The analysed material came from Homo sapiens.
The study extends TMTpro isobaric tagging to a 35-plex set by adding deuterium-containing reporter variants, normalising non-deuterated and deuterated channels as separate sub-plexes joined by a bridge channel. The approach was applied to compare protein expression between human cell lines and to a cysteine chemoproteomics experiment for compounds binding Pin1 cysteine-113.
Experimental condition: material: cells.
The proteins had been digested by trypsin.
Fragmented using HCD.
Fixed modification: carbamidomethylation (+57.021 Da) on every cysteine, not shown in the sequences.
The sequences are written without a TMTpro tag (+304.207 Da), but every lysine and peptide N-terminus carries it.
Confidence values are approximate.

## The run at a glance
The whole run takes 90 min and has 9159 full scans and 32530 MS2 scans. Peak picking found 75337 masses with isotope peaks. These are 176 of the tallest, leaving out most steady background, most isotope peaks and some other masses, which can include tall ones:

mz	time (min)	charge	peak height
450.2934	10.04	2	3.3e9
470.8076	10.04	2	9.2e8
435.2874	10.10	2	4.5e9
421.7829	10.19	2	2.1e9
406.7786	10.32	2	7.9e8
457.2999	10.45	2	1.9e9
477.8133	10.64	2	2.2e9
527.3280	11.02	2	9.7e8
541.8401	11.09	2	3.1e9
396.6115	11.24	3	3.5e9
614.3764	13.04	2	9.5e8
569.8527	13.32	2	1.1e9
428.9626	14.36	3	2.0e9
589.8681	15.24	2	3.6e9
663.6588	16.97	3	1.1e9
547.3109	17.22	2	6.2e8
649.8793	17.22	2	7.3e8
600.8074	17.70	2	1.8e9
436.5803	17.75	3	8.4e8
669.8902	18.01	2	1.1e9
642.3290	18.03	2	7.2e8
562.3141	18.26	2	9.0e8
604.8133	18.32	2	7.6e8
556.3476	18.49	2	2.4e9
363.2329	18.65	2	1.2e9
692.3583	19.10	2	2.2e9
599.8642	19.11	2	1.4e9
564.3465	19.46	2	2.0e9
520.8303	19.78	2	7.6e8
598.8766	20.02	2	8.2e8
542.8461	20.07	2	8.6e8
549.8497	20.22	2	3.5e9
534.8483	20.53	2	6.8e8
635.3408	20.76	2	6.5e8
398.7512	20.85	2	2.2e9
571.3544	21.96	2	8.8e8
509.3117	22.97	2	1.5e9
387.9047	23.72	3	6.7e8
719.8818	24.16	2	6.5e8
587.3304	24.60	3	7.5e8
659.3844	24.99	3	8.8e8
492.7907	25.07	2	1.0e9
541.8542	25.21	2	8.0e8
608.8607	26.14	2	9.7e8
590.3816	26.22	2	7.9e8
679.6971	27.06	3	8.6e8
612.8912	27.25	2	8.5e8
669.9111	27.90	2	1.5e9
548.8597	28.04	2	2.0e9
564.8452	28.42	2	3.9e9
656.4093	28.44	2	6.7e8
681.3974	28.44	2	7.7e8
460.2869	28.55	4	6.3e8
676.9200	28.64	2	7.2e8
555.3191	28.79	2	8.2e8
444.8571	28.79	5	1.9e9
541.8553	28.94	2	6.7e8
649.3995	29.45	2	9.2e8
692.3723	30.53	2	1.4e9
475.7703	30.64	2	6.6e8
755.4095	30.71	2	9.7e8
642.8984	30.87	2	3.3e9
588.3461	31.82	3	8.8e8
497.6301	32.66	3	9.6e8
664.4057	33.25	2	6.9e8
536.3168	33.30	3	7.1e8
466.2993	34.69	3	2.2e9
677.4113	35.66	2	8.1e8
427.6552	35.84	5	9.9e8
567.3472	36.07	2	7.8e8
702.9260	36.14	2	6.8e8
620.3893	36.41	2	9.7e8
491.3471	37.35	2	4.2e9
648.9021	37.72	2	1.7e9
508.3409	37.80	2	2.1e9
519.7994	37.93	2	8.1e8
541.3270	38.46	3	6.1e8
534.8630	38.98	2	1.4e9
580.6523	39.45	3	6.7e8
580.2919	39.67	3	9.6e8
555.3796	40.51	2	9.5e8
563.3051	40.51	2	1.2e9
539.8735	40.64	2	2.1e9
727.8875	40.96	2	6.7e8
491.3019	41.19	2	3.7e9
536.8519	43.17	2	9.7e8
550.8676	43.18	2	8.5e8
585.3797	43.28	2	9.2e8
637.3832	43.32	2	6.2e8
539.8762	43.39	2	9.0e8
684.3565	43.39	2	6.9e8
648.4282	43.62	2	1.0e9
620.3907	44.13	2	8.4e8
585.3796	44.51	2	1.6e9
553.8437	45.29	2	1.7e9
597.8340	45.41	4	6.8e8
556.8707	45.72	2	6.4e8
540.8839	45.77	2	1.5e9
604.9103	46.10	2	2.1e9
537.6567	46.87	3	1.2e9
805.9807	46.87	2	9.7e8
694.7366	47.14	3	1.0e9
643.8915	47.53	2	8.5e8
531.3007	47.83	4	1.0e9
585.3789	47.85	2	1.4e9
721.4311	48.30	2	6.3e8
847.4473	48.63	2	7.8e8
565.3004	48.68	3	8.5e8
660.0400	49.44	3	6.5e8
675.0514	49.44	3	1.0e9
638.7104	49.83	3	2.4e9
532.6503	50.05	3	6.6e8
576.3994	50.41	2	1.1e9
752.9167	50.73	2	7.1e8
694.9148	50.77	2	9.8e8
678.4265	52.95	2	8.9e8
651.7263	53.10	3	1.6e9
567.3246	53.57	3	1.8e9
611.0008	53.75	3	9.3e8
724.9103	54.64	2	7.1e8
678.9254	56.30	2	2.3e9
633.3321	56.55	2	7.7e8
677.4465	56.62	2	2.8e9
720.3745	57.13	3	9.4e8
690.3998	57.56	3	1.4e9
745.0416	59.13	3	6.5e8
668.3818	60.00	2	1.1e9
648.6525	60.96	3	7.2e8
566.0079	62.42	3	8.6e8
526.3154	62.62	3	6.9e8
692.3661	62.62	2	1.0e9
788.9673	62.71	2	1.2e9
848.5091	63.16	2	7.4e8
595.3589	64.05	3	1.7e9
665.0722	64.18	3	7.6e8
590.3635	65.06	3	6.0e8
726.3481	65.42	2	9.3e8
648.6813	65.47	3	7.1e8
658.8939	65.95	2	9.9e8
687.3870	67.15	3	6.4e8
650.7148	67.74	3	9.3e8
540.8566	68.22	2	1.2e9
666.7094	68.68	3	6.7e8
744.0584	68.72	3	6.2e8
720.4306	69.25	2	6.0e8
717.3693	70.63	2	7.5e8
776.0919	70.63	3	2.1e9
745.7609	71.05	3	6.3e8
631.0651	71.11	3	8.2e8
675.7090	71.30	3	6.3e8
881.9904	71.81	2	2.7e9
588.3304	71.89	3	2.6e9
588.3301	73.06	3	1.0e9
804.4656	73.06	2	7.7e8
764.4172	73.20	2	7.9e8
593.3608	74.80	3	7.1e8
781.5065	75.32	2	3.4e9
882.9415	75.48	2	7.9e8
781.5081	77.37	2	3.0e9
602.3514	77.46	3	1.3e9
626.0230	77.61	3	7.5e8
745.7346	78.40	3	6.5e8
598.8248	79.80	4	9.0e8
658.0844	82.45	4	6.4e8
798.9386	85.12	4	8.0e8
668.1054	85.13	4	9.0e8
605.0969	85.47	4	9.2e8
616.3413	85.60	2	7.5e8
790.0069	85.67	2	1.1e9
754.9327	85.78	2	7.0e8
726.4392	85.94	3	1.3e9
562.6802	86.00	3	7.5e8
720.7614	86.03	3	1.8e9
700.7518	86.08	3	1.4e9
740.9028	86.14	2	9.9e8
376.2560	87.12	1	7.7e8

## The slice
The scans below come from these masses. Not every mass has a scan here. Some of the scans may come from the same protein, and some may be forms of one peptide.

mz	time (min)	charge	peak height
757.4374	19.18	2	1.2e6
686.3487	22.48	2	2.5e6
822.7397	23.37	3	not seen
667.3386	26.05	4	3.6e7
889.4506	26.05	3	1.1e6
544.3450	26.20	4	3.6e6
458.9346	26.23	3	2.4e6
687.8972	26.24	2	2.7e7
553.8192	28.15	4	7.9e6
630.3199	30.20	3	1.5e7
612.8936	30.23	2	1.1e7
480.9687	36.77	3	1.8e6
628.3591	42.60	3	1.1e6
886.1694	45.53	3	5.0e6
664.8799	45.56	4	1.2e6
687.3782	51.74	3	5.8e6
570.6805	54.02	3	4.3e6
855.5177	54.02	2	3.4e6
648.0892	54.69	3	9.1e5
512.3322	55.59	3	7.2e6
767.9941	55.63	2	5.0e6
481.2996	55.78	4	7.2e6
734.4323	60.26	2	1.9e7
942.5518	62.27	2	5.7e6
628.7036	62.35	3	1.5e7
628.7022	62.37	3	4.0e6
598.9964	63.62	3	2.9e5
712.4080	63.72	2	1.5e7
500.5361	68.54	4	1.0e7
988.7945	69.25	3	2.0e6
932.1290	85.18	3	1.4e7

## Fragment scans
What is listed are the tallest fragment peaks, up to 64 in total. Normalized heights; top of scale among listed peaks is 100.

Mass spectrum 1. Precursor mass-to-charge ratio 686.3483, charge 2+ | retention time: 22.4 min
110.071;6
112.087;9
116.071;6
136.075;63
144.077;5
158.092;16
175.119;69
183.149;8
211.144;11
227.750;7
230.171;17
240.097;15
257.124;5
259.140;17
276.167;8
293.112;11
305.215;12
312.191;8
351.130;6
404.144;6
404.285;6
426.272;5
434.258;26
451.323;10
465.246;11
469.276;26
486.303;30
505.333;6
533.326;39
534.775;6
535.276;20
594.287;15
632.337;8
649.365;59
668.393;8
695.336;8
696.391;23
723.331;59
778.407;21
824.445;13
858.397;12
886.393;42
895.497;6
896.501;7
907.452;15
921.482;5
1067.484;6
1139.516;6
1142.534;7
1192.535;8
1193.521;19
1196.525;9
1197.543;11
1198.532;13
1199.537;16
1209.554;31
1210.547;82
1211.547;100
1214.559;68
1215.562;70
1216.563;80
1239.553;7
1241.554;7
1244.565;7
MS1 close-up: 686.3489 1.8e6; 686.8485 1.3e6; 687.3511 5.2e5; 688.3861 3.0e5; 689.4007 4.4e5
ID: CEEYPLTR 99%
Source protein: Nuclear pore complex protein Nup205 (NUP205, Q92621)
Annotation:
175.119 → y1
276.167 → y2
486.303 → y4
649.365 → y5
778.407 → y6
907.452 → y7
465.246 → b1
594.287 → b2
723.331 → b3
886.393 → b4
158.092 → y1-NH3
259.140 → y2-NH3
469.276 → y4-NH3
632.337 → y5-NH3
695.336 → a3
858.397 → a4
312.191 → internal-PLT
112.087 → immonium R-NH3
136.075 → immonium Y
305.215 → whole tag

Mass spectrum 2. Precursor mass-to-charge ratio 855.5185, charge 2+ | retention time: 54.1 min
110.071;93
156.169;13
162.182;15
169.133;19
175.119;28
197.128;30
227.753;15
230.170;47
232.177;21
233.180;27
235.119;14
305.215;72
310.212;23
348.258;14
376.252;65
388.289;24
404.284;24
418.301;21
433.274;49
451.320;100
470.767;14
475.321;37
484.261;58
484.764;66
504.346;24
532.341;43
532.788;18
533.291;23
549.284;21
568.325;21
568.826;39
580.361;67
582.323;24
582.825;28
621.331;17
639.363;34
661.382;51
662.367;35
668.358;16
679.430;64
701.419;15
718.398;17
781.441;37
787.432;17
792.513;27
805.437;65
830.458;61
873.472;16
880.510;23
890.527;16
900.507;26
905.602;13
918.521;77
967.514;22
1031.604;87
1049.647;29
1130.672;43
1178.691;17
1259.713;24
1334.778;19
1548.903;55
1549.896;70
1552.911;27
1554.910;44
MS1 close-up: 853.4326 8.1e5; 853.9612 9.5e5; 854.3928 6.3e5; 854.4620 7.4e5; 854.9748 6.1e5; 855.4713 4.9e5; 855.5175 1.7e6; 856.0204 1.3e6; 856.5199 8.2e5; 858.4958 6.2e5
ID: AGVEGSLIVEK 99%
Source protein: 60 kDa heat shock protein, mitochondrial (HSPD1, P10809)
Annotation:
451.320 → y1
580.361 → y2
679.430 → y3
792.513 → y4
905.602 → y5
1049.647 → y7
1178.691 → y8
1334.778 → y10
376.252 → b1
433.274 → b2
532.341 → b3
661.382 → b4
718.398 → b5
805.437 → b6
918.521 → b7
1031.604 → b8
1130.672 → b9
1259.713 → b10
787.432 → b6-H2O
900.507 → b7-H2O
348.258 → a1
504.346 → a3
890.527 → a7
305.215 → whole tag

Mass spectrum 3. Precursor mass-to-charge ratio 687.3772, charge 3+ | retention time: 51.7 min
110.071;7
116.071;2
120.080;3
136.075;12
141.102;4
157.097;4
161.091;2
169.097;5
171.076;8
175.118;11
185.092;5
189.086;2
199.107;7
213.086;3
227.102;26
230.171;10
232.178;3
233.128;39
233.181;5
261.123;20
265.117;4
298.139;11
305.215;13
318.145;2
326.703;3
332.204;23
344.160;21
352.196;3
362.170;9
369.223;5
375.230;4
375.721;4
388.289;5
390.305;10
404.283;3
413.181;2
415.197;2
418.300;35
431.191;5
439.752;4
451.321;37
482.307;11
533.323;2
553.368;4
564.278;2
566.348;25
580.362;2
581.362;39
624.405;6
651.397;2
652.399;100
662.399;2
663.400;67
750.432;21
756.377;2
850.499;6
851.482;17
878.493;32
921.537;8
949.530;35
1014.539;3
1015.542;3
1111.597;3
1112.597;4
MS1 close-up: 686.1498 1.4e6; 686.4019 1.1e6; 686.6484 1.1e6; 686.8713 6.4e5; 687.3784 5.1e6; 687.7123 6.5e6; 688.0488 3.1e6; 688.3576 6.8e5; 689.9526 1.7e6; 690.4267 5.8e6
ID: IYAPEAPYTSPDK 99%
Source protein: Sister chromatid cohesion protein PDS5 homolog B (PDS5B, Q9NTI5)
Annotation:
451.321 → y1
566.348 → y2
663.400 → y3
332.204 → y3++
750.432 → y4
375.721 → y4++
851.482 → y5
1014.539 → y6
1111.597 → y7
418.300 → b1
581.362 → b2
652.399 → b3
878.493 → b5
949.530 → b6
390.305 → a1
553.368 → a2
624.405 → a3
850.499 → a5
921.537 → a6
141.102 → internal-AP-CO
157.097 → internal-SP-CO
161.091 → internal-TS-CO
169.097 → internal-AP
171.076 → internal-TS-H2O
185.092 → internal-SP
189.086 → internal-TS
199.107 → internal-PE-CO
213.086 → internal-PD
227.102 → internal-PE
233.128 → internal-PY-CO
261.123 → internal-PY
265.117 → internal-YT
298.139 → internal-APE
344.160 → internal-PYT-H2O
362.170 → internal-PYT
136.075 → immonium Y
305.215 → whole tag

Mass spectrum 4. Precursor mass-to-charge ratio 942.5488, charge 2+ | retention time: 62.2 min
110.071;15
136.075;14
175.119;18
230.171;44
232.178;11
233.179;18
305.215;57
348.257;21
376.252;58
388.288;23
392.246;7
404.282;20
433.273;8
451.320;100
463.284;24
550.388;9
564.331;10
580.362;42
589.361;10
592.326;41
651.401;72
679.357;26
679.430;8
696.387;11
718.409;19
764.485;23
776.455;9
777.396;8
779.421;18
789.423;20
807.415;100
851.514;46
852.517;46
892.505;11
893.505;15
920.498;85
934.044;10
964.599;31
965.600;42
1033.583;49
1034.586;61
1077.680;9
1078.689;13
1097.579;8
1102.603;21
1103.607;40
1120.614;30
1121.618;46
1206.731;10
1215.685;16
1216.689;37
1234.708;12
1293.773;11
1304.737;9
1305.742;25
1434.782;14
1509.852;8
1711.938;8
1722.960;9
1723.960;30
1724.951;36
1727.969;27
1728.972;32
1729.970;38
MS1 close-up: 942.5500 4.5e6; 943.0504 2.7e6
ID: ASESQILSIAEK 99%
Source protein: Transport and Golgi organization protein 1 homolog (MIA3, Q5JRA6)
Annotation:
451.320 → y1
580.362 → y2
651.401 → y3
764.485 → y4
851.514 → y5
964.599 → y6
1077.680 → y7
376.252 → b1
463.284 → b2
592.326 → b3
679.357 → b4
807.415 → b5
920.498 → b6
1033.583 → b7
1120.614 → b8
1304.737 → b10
1102.603 → b8-H2O
1215.685 → b9-H2O
348.257 → a1
564.331 → a3
779.421 → a5
892.505 → a6
934.044 → p-NH3++
305.215 → whole tag
852.517 → y5 isotope
1034.586 → b7 isotope

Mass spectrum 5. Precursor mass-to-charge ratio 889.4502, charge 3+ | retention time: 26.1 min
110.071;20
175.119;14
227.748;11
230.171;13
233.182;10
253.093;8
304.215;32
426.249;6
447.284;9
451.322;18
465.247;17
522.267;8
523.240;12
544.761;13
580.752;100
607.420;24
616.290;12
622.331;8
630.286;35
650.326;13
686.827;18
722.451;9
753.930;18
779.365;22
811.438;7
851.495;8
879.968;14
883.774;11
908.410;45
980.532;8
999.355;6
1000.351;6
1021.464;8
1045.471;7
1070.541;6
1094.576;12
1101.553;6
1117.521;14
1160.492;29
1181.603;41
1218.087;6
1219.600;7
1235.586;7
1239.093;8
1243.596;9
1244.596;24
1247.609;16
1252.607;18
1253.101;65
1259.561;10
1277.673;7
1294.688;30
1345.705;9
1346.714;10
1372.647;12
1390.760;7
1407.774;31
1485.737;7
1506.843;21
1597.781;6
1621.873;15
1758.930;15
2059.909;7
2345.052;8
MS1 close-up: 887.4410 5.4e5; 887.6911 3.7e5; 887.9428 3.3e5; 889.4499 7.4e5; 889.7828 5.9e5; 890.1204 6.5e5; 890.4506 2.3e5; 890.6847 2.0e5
ID: CGQEEHDVLLSNEEDRK 99%
Source protein: Testin (TES, Q9UGI8)
Annotation:
451.322 → y1
607.420 → y2
304.215 → y2++
722.451 → y3
851.495 → y4
426.249 → y4++
980.532 → y5
1094.576 → y6
1181.603 → y7
1294.688 → y8
1407.774 → y9
1506.843 → y10
753.930 → y10++
1621.873 → y11
811.438 → y11++
1758.930 → y12
879.968 → y12++
1101.553 → y16++
465.247 → b1
522.267 → b2
650.326 → b3
779.365 → b4
908.410 → b5
1045.471 → b6
523.240 → b6++
1160.492 → b7
580.752 → b7++
1259.561 → b8
630.286 → b8++
1372.647 → b9
686.827 → b9++
1485.737 → b10
2059.909 → b15
1277.673 → y8-NH3
1390.760 → y9-NH3
1021.464 → b15-H2O++
622.331 → a3
883.774 → p-NH3+++
253.093 → internal-HD
110.071 → immonium H

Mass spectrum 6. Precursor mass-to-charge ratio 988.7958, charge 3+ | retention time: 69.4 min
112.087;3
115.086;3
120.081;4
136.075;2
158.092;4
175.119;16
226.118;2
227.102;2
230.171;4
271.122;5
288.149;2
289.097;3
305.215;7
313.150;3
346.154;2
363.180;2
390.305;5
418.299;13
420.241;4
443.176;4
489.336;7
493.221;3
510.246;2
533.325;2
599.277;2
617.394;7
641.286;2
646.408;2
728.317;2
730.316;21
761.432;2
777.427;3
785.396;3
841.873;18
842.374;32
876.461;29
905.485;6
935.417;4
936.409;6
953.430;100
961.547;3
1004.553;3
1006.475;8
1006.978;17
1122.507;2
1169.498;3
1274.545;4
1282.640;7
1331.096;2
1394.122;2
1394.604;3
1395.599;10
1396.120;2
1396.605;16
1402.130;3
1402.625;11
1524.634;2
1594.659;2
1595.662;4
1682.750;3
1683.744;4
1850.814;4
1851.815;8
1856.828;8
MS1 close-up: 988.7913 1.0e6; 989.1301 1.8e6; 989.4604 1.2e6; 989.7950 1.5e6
ID: LAQCQVYDMRPETDPQSMFGMR 99%
Source protein: Nuclear pore complex protein Nup205 (NUP205, Q92621)
Annotation:
175.119 → y1
363.180 → y3
510.246 → y4
641.286 → y5
728.317 → y6
953.430 → y8
1169.498 → y10
1395.599 → y12
1682.750 → y14
841.873 → y14++
418.299 → b1
489.336 → b2
617.394 → b3
777.427 → b4
905.485 → b5
1004.553 → b6
1282.640 → b8
785.396 → b10++
1006.475 → b14++
158.092 → y1-NH3
288.149 → y2-H2O
346.154 → y3-NH3
493.221 → y4-NH3
935.417 → y8-H2O
936.409 → y8-NH3
390.305 → a1
226.118 → internal-PQ
227.102 → internal-PE
289.097 → internal-QC
313.150 → internal-PQS
443.176 → internal-PETD
112.087 → immonium R-NH3
120.081 → immonium F
136.075 → immonium Y
305.215 → whole tag
842.374 → y14++ isotope
1006.978 → b14++ isotope
1396.605 → y12 isotope
1683.744 → y14 isotope

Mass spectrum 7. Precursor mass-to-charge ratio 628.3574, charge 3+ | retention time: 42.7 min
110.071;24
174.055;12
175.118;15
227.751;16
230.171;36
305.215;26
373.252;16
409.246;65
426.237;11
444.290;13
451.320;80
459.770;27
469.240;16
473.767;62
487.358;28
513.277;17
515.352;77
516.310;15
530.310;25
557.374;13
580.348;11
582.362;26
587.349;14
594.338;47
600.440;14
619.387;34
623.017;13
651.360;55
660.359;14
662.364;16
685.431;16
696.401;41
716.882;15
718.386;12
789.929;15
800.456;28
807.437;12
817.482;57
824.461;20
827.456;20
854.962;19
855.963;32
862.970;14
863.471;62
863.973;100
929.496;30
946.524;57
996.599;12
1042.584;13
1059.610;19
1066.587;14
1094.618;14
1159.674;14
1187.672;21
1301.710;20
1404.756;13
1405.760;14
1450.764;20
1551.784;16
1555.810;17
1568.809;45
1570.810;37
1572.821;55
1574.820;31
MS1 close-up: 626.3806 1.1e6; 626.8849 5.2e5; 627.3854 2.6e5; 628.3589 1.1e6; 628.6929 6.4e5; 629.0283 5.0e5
ID: RLQDEIQNMK 99%
Source protein: Vimentin (VIM, P08670)
Annotation:
451.320 → y1
582.362 → y2
696.401 → y3
824.461 → y4
1066.587 → y6
817.482 → b4
409.246 → b4++
946.524 → b5
473.767 → b5++
1059.610 → b6
530.310 → b6++
1187.672 → b7
594.338 → b7++
1301.710 → b8
651.360 → b8++
716.882 → b9++
807.437 → y4-NH3
1404.756 → y9-H2O
557.374 → b2-NH3
685.431 → b3-NH3
800.456 → b4-NH3
929.496 → b5-NH3
1042.584 → b6-NH3
1159.674 → a7
305.215 → whole tag
1405.760 → y9-H2O isotope

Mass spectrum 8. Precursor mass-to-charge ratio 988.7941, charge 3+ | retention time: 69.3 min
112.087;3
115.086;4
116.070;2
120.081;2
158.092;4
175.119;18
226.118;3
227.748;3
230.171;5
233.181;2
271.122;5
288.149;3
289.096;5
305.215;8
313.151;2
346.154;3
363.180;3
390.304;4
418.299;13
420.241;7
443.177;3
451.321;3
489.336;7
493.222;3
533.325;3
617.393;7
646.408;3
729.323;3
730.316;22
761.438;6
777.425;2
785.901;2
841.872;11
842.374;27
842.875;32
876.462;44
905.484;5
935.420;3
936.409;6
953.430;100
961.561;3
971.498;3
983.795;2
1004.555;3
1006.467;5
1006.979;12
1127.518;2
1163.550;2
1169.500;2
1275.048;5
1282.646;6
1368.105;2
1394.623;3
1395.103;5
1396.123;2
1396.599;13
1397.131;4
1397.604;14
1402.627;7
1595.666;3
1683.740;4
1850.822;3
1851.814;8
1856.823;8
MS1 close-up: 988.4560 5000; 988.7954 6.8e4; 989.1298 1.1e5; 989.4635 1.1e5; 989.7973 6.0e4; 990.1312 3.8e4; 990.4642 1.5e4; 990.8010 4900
The same precursor as scan 6 and at about the same time. Shared peaks include scan 6's b6, b8, b14++, y1, y3, y8, y10 and y14++.
ID: LAQCQVYDMRPETDPQSMFGMR 99%
Source protein: Nuclear pore complex protein Nup205 (NUP205, Q92621)
Annotation:
175.119 → y1
363.180 → y3
953.430 → y8
1169.500 → y10
841.872 → y14++
418.299 → b1
489.336 → b2
617.393 → b3
777.425 → b4
905.484 → b5
1004.555 → b6
1282.646 → b8
1006.467 → b14++
158.092 → y1-NH3
288.149 → y2-H2O
346.154 → y3-NH3
493.222 → y4-NH3
935.420 → y8-H2O
936.409 → y8-NH3
390.304 → a1
226.118 → internal-PQ
289.096 → internal-QC
313.151 → internal-PQS
443.177 → internal-PETD
112.087 → immonium R-NH3
120.081 → immonium F
305.215 → whole tag

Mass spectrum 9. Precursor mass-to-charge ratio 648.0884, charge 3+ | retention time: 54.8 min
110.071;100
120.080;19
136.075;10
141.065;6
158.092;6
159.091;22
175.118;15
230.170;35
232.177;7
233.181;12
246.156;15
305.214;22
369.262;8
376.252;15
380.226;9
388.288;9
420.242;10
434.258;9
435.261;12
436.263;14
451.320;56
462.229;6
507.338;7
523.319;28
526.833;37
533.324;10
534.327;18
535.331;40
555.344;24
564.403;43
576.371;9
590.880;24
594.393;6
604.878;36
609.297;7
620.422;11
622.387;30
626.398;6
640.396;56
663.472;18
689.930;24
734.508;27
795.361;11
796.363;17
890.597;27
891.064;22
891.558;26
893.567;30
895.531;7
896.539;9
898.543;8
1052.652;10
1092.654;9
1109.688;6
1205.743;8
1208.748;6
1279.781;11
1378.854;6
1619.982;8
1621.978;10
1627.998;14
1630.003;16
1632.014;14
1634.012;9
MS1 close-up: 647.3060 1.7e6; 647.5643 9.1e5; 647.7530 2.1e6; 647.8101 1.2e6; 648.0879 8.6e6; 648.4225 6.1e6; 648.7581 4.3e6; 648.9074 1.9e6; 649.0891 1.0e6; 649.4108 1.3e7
ID: KLSDGVAVLK 99%
Source protein: 60 kDa heat shock protein, mitochondrial (HSPD1, P10809)
Annotation:
451.320 → y1
564.403 → y2
663.472 → y3
734.508 → y4
890.597 → y6
1092.654 → y8
1205.743 → y9
369.262 → b1++
1052.652 → b4
526.833 → b4++
1109.688 → b5
555.344 → b5++
1208.748 → b6
604.878 → b6++
1279.781 → b7
640.396 → b7++
1378.854 → b8
689.930 → b8++
305.214 → whole tag

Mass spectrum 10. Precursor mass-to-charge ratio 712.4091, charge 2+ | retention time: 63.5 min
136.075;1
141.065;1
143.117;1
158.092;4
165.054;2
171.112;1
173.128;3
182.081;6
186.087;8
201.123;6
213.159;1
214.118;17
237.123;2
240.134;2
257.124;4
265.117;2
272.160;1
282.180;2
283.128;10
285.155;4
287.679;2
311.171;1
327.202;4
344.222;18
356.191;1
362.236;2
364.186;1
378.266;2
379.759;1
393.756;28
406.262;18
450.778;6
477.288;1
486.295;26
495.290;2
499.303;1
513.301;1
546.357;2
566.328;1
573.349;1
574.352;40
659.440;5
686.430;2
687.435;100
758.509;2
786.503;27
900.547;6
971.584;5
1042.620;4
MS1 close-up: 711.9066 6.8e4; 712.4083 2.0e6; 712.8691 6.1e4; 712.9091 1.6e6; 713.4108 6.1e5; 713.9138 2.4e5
ID: TPALVNAAVTY 99%
Source protein: ATP synthase subunit g 2, mitochondrial (ATP5MGL, Q7Z4Y8) (or a close relative)
Annotation:
182.081 → y1
283.128 → y2
406.262 → b1
574.352 → b3
687.435 → b4
786.503 → b5
900.547 → b6
971.584 → b7
1042.620 → b8
265.117 → y2-H2O
364.186 → y3-H2O
378.266 → a1
546.357 → a3
659.440 → a4
758.509 → a5
143.117 → internal-AV-CO
158.092 → internal-NA-CO
171.112 → internal-AV
173.128 → internal-VT-CO
186.087 → internal-NA
201.123 → internal-VT
213.159 → internal-LV
214.118 → internal-VN
257.124 → internal-NAA
272.160 → internal-AVT
282.180 → internal-PAL
285.155 → internal-VNA
327.202 → internal-LVN
356.191 → internal-VNAA
495.290 → internal-PALVN
566.328 → internal-PALVNA
136.075 → immonium Y

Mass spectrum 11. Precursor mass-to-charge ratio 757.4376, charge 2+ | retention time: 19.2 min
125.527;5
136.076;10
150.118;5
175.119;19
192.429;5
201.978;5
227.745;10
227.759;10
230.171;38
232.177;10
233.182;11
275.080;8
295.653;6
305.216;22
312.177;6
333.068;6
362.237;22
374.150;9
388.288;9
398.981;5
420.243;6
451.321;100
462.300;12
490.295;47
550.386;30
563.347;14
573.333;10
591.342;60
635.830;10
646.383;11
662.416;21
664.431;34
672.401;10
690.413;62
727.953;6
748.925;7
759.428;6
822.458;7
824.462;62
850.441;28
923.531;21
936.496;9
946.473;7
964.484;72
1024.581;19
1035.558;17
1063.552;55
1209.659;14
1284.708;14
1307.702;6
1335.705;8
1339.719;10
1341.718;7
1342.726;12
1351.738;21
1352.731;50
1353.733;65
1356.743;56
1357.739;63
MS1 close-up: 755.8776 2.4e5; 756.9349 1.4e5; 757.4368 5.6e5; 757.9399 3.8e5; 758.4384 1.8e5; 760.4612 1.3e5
ID: GQTVCNVK 99%
Source protein: Nuclear pore complex protein Nup205 (NUP205, Q92621)
Annotation:
451.321 → y1
550.386 → y2
664.431 → y3
824.462 → y4
923.531 → y5
1024.581 → y6
362.237 → b1
490.295 → b2
591.342 → b3
690.413 → b4
850.441 → b5
964.484 → b6
1063.552 → b7
573.333 → b3-H2O
672.401 → b4-H2O
946.473 → b6-H2O
462.300 → a2
563.347 → a3
662.416 → a4
936.496 → a6
1035.558 → a7
748.925 → p-NH3++
275.080 → internal-CN
374.150 → internal-VCN
305.216 → whole tag

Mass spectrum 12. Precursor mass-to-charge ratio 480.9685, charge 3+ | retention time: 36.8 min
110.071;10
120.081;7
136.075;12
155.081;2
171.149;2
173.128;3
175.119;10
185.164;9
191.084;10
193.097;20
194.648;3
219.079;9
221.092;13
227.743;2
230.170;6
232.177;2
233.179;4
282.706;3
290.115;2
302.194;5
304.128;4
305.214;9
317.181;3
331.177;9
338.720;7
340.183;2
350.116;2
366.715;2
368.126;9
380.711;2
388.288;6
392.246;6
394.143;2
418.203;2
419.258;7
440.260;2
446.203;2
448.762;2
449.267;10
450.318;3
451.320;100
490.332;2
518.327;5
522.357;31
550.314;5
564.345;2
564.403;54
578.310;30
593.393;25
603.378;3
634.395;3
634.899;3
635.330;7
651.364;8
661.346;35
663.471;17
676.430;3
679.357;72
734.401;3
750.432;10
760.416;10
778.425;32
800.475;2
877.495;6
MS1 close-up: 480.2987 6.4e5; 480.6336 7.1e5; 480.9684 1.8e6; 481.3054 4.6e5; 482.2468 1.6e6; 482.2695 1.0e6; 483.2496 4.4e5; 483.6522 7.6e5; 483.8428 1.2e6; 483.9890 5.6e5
ID: SGETVVLK 99%
Source protein: Probable JmjC domain-containing histone demethylation protein 2C (JMJD1C, Q15652)
Annotation:
451.320 → y1
564.403 → y2
282.706 → y2++
663.471 → y3
392.246 → b1
449.267 → b2
578.310 → b3
679.357 → b4
778.425 → b5
877.495 → b6
661.346 → b4-H2O
760.416 → b5-H2O
550.314 → a3
651.364 → a4
750.432 → a5
305.214 → whole tag

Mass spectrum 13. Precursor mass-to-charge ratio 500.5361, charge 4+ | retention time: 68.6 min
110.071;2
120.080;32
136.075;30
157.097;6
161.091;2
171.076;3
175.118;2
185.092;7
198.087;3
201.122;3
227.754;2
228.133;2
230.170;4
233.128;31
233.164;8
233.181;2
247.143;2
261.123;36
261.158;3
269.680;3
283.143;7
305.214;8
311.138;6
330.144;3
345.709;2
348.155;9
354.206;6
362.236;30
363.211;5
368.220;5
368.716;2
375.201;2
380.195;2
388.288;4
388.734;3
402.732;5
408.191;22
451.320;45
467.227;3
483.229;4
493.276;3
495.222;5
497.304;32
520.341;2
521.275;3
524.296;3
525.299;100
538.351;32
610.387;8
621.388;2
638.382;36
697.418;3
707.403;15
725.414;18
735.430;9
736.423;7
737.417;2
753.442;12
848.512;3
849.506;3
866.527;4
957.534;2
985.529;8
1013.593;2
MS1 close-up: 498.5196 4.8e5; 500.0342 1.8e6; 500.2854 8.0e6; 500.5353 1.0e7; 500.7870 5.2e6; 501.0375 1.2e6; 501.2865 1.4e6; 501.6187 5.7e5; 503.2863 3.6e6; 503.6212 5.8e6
ID: GYISPYFINTSK with an M+1 precursor 99%
Source protein: 60 kDa heat shock protein, mitochondrial (HSPD1, P10809)
Annotation:
451.320 → y1
538.351 → y2
269.680 → y2++
753.442 → y4
866.527 → y5
1013.593 → y6
737.417 → y10++
362.236 → b1
525.299 → b2
638.382 → b3
725.414 → b4
985.529 → b6
520.341 → y2-H2O
621.388 → y3-H2O
735.430 → y4-H2O
368.220 → y4-H2O++
848.512 → y5-H2O
849.506 → y5-NH3
707.403 → b4-H2O
497.304 → a2
610.387 → a3
697.418 → a4
957.534 → a6
157.097 → internal-SP-CO
185.092 → internal-SP
201.122 → internal-IS
228.133 → internal-IN
233.128 → internal-PY-CO
233.164 → internal-FI-CO
261.123 → internal-PY
261.158 → internal-FI
283.143 → internal-YF-CO
311.138 → internal-YF
330.144 → internal-SPY-H2O
348.155 → internal-SPY
375.201 → internal-FIN
408.191 → internal-PYF
495.222 → internal-SPYF
521.275 → internal-PYFI
120.080 → immonium F
136.075 → immonium Y
305.214 → whole tag

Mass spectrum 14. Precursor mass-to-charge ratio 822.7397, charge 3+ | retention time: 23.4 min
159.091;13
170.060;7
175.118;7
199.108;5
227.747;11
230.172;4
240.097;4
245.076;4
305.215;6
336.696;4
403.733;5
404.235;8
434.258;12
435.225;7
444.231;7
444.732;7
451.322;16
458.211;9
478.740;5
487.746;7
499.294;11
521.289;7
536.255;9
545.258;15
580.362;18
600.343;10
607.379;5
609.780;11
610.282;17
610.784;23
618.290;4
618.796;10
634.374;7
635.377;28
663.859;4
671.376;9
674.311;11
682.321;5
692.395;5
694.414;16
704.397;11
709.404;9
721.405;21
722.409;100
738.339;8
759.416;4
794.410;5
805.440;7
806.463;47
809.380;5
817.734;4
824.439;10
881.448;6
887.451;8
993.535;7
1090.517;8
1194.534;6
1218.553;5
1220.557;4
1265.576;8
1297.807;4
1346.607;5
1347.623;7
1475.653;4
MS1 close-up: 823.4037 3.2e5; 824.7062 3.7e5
ID: GHTASESDEQQWPEEK 99%
Source protein: Sister chromatid cohesion protein PDS5 homolog B (PDS5B, Q9NTI5)
Annotation:
451.322 → y1
580.362 → y2
709.404 → y3
806.463 → y4
403.733 → y4++
499.294 → b2
600.343 → b3
671.376 → b4
887.451 → b6
444.231 → b6++
487.746 → b7++
545.258 → b8++
1218.553 → b9
609.780 → b9++
1346.607 → b10
435.225 → b6-H2O++
478.740 → b7-H2O++
536.255 → b8-H2O++
159.091 → immonium W
305.215 → whole tag
444.732 → b6++ isotope
610.282 → b9++ isotope
610.784 → b9++ 2nd isotope

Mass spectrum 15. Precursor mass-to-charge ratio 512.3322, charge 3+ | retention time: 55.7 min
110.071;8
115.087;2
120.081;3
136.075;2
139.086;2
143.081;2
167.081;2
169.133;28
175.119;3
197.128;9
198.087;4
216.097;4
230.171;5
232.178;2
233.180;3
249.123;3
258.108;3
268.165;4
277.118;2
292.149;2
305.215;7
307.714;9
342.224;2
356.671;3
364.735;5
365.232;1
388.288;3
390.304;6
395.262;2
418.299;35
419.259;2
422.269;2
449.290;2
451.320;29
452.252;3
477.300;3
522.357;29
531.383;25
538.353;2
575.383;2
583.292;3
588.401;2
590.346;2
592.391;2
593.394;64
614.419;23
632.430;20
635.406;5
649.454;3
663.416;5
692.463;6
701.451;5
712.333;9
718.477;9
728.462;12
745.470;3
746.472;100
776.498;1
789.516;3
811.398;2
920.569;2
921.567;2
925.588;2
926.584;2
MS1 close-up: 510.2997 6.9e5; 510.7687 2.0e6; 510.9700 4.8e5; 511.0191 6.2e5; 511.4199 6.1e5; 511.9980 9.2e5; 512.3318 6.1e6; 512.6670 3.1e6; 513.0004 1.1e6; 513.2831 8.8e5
ID: ILTNPVAAK 99%
Source protein: Testin (TES, Q9UGI8)
Annotation:
451.320 → y1
522.357 → y2
593.394 → y3
692.463 → y4
789.516 → y5
395.262 → y5++
418.299 → b1
531.383 → b2
632.430 → b3
746.472 → b4
575.383 → y3-H2O
614.419 → b3-H2O
728.462 → b4-H2O
390.304 → a1
718.477 → a4
115.087 → internal-AA-CO
143.081 → internal-AA
169.133 → internal-PV-CO
197.128 → internal-PV
198.087 → internal-TN-H2O
216.097 → internal-TN
268.165 → internal-PVA
305.215 → whole tag

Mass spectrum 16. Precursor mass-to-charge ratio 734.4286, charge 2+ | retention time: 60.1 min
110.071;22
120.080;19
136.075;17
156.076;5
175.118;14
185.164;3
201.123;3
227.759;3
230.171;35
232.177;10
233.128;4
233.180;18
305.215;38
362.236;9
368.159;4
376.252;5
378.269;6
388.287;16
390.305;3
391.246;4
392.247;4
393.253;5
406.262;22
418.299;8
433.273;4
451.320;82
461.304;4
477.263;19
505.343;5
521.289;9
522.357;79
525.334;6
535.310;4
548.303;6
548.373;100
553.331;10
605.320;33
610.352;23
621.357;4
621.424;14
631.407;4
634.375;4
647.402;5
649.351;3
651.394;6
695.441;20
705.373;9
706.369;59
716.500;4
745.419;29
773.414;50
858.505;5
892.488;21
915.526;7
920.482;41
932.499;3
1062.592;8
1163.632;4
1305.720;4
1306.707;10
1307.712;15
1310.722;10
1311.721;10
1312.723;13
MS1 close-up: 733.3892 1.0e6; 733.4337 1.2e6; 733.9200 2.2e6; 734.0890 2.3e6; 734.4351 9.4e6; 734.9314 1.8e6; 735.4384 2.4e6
ID: TFGYFPK 99%
Source protein: Transport and Golgi organization protein 1 homolog (MIA3, Q5JRA6)
Annotation:
451.320 → y1
548.373 → y2
695.441 → y3
858.505 → y4
915.526 → y5
1062.592 → y6
406.262 → b1
553.331 → b2
610.352 → b3
773.414 → b4
920.482 → b5
378.269 → a1
525.334 → a2
745.419 → a4
892.488 → a5
368.159 → internal-FGY
120.080 → immonium F
136.075 → immonium Y
305.215 → whole tag

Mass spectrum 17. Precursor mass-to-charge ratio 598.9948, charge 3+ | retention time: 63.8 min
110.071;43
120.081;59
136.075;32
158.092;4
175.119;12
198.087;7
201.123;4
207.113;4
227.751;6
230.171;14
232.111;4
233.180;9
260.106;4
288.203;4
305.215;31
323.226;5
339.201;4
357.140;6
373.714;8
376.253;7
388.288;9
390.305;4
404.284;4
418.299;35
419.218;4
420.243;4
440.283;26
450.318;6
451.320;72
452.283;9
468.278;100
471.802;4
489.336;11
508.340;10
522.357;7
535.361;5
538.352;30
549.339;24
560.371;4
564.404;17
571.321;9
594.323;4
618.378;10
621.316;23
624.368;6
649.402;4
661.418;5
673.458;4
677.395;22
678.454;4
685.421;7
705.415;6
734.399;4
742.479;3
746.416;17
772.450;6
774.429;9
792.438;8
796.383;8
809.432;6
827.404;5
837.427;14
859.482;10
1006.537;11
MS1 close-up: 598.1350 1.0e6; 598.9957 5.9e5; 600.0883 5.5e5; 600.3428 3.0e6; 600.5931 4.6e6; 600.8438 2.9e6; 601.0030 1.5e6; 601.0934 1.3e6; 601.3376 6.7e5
ID: LMQCVSSFSK 99%
Source protein: Exocyst complex component 2 (EXOC2, Q96KP1)
Annotation:
451.320 → y1
538.352 → y2
685.421 → y3
772.450 → y4
859.482 → y5
418.299 → b1
549.339 → b2
677.395 → b3
837.427 → b4
390.305 → a1
649.402 → a3
809.432 → a4
120.081 → immonium F
305.215 → whole tag

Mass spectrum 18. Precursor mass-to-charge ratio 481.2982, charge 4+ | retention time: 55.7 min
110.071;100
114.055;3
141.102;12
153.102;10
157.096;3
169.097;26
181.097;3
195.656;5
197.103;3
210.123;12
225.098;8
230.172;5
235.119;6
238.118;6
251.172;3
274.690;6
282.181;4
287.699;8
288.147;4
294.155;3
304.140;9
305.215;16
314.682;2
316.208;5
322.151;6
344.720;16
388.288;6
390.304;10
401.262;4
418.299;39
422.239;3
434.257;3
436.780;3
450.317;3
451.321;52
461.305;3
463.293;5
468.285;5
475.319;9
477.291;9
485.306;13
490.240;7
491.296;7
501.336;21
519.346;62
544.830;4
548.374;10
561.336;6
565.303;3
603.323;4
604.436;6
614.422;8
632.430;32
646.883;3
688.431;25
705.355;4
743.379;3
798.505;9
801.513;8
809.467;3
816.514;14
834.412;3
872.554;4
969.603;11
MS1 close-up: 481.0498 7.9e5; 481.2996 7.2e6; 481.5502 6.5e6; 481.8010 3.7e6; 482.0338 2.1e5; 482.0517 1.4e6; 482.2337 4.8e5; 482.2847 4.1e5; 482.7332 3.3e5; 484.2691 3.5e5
ID: not identified

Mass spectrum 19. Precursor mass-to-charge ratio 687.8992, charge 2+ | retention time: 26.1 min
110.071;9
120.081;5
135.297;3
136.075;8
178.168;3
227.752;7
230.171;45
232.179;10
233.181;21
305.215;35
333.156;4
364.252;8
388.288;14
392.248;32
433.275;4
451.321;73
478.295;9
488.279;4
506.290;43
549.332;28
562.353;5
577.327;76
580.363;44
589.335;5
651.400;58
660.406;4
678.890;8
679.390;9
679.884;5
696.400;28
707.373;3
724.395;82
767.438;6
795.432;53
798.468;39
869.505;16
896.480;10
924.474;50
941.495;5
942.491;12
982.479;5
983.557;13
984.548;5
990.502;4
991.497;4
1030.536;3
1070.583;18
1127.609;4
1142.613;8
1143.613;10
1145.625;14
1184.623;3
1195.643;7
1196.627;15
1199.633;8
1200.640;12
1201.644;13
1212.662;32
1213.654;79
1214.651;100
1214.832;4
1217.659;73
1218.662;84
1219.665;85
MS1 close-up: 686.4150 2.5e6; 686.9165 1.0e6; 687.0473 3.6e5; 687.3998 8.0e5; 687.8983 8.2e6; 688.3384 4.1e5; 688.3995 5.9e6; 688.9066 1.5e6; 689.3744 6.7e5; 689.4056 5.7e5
ID: SNAFAEK 99%
Source protein: Lysocardiolipin acyltransferase 1 (LCLAT1, Q6UWP7)
Annotation:
451.321 → y1
580.363 → y2
651.400 → y3
798.468 → y4
869.505 → y5
983.557 → y6
392.248 → b1
506.290 → b2
577.327 → b3
724.395 → b4
795.432 → b5
924.474 → b6
562.353 → y2-H2O
488.279 → b2-H2O
707.373 → b4-NH3
364.252 → a1
478.295 → a2
549.332 → a3
696.400 → a4
767.438 → a5
896.480 → a6
678.890 → p-H2O++
679.390 → p-NH3++
333.156 → internal-NAF
120.081 → immonium F
305.215 → whole tag

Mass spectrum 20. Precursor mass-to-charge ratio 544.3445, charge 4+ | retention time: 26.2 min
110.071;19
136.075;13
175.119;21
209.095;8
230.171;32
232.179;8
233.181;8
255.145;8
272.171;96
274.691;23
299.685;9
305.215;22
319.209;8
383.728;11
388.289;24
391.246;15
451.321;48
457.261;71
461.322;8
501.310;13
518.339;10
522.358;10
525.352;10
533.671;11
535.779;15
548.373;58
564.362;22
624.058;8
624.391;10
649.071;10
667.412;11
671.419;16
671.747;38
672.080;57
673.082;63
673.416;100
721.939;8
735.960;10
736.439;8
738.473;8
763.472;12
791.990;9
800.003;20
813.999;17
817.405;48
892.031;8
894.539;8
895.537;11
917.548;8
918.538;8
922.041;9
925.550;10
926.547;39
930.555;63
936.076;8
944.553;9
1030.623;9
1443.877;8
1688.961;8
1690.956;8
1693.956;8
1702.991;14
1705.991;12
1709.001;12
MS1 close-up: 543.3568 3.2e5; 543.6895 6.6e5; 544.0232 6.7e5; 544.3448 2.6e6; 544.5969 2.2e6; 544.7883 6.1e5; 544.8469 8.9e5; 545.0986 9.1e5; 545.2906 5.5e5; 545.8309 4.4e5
ID: GRPPKPLGGGTPK 90%
Source protein: Sister chromatid cohesion protein PDS5 homolog B (PDS5B, Q9NTI5)
Annotation:
451.321 → y1
548.373 → y2
274.691 → y2++
763.472 → y5
1030.623 → y8
518.339 → b2
813.999 → b11++
501.310 → b2-NH3
299.685 → b3-NH3++
564.362 → b5-NH3++
305.215 → whole tag

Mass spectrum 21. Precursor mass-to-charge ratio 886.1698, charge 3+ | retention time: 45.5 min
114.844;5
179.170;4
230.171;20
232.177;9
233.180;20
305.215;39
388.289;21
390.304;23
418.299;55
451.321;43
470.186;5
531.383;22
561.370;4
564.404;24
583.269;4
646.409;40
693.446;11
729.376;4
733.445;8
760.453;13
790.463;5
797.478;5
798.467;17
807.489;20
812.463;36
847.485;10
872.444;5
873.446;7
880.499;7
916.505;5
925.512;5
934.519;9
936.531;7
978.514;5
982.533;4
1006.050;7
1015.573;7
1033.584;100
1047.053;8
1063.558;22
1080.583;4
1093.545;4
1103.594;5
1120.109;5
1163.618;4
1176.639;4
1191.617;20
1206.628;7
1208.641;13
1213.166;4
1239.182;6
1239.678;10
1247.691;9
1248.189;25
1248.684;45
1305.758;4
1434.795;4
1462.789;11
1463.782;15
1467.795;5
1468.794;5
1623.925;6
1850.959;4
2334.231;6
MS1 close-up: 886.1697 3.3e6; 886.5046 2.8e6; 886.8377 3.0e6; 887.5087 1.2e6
ID: IIDNSSEQKPENELK 99%
Source protein: Probable JmjC domain-containing histone demethylation protein 2C (JMJD1C, Q15652)
Annotation:
451.321 → y1
564.404 → y2
693.446 → y3
807.489 → y4
936.531 → y5
1033.584 → y6
733.445 → y7++
797.478 → y8++
1006.050 → y12++
1120.109 → y14++
418.299 → b1
531.383 → b2
646.409 → b3
760.453 → b4
847.485 → b5
934.519 → b6
1063.558 → b7
1191.617 → b8
1623.925 → b9
812.463 → b9++
925.512 → b11++
982.533 → b12++
1047.053 → b13++
1103.594 → b14++
790.463 → y4-NH3
1015.573 → y6-H2O
916.505 → b6-H2O
390.304 → a1
1163.618 → a8
880.499 → p-NH3+++
470.186 → internal-PENE
561.370 → internal-QK
583.269 → internal-PENEL
305.215 → whole tag

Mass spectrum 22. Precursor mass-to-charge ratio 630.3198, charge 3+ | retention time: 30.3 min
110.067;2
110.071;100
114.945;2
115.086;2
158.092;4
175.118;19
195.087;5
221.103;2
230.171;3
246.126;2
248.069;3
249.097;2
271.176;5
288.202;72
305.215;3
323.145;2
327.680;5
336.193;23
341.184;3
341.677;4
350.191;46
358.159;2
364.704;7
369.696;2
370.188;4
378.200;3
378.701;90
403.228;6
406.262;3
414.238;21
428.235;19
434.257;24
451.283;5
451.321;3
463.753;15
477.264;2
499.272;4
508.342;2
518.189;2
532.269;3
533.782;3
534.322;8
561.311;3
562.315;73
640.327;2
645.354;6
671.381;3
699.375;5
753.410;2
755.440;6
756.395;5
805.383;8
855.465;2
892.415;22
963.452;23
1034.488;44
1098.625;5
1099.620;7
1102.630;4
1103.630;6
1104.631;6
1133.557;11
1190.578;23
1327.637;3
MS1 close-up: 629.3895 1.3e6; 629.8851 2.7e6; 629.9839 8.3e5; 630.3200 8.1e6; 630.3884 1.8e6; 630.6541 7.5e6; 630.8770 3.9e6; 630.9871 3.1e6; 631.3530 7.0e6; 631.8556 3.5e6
ID: EQHGVAASCLEDLR 99%
Source protein: DNA fragmentation factor subunit alpha (DFFA, O00273)
Annotation:
175.118 → y1
288.202 → y2
403.228 → y3
532.269 → y4
645.354 → y5
805.383 → y6
892.415 → y7
963.452 → y8
1034.488 → y9
1133.557 → y10
1190.578 → y11
1327.637 → y12
434.257 → b1
562.315 → b2
699.375 → b3
350.191 → b3++
756.395 → b4
378.701 → b4++
855.465 → b5
428.235 → b5++
463.753 → b6++
499.272 → b7++
158.092 → y1-NH3
271.176 → y2-NH3
341.184 → b3-H2O++
341.677 → b3-NH3++
369.696 → b4-H2O++
370.188 → b4-NH3++
533.782 → b8-H2O++
406.262 → a1
534.322 → a2
671.381 → a3
195.087 → internal-HG
248.069 → internal-SC
323.145 → internal-QHG
358.159 → internal-LED
518.189 → internal-CLED
110.071 → immonium H
305.215 → whole tag

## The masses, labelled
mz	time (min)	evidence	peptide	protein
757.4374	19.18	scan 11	GQTVCNVK	NUP205
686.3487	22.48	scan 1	CEEYPLTR	NUP205
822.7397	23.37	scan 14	GHTASESDEQQWPEEK	PDS5B
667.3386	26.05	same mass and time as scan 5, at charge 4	CGQEEHDVLLSNEEDRK	TES
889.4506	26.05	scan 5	CGQEEHDVLLSNEEDRK	TES
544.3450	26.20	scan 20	GRPPKPLGGGTPK	PDS5B
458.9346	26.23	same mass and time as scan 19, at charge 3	SNAFAEK	LCLAT1
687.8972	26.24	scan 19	SNAFAEK	LCLAT1
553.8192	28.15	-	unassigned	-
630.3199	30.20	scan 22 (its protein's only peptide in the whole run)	EQHGVAASCLEDLR	DFFA (rests on one peptide)
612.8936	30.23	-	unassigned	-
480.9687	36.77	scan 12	SGETVVLK	JMJD1C
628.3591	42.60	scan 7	RLQDEIQNMK	VIM
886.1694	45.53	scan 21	IIDNSSEQKPENELK	JMJD1C
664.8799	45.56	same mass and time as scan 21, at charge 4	IIDNSSEQKPENELK	JMJD1C
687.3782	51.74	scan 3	IYAPEAPYTSPDK	PDS5B
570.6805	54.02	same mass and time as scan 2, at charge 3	AGVEGSLIVEK	HSPD1
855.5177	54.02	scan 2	AGVEGSLIVEK	HSPD1
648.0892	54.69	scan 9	KLSDGVAVLK	HSPD1
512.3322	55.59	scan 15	ILTNPVAAK	TES
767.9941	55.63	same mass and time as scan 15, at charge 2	ILTNPVAAK	TES
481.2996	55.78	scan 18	unassigned	-
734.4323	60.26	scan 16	TFGYFPK	MIA3
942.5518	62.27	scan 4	ASESQILSIAEK	MIA3
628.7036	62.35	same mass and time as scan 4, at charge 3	ASESQILSIAEK	MIA3
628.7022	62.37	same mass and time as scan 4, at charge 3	ASESQILSIAEK	MIA3
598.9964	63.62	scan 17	LMQCVSSFSK	EXOC2
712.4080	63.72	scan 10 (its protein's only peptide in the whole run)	TPALVNAAVTY	ATP5MGL (or a close relative) (rests on one peptide)
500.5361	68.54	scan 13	GYISPYFINTSK with an M+1 precursor	HSPD1
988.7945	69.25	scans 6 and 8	LAQCQVYDMRPETDPQSMFGMR	NUP205
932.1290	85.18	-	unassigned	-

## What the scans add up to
- Scans 1, 6, 8 and 11: 3 peptides of Nuclear pore complex protein Nup205 (NUP205, Q92621). These scans cover residues 698-705, 1223-1230 and 1582-1603 of its 2012 residues.
- Scans 2, 9 and 13: 3 peptides of 60 kDa heat shock protein, mitochondrial (HSPD1, P10809). These scans cover residues 222-233, 396-405 and 483-493 of its 573 residues.
- Scans 3, 14 and 20: 3 peptides of Sister chromatid cohesion protein PDS5 homolog B (PDS5B, Q9NTI5). These scans cover residues 90-102, 1253-1268 and 1291-1303 of its 1447 residues.
- Scans 4 and 16: 2 peptides of Transport and Golgi organization protein 1 homolog (MIA3, Q5JRA6). These scans cover residues 93-99 and 981-992 of its 1907 residues.
- Scans 5 and 15: 2 peptides of Testin (TES, Q9UGI8). These scans cover residues 46-62 and 93-101 of its 421 residues.
- Scans 12 and 21: 2 peptides of Probable JmjC domain-containing histone demethylation protein 2C (JMJD1C, Q15652). These scans cover residues 388-402 and 2253-2260 of its 2540 residues.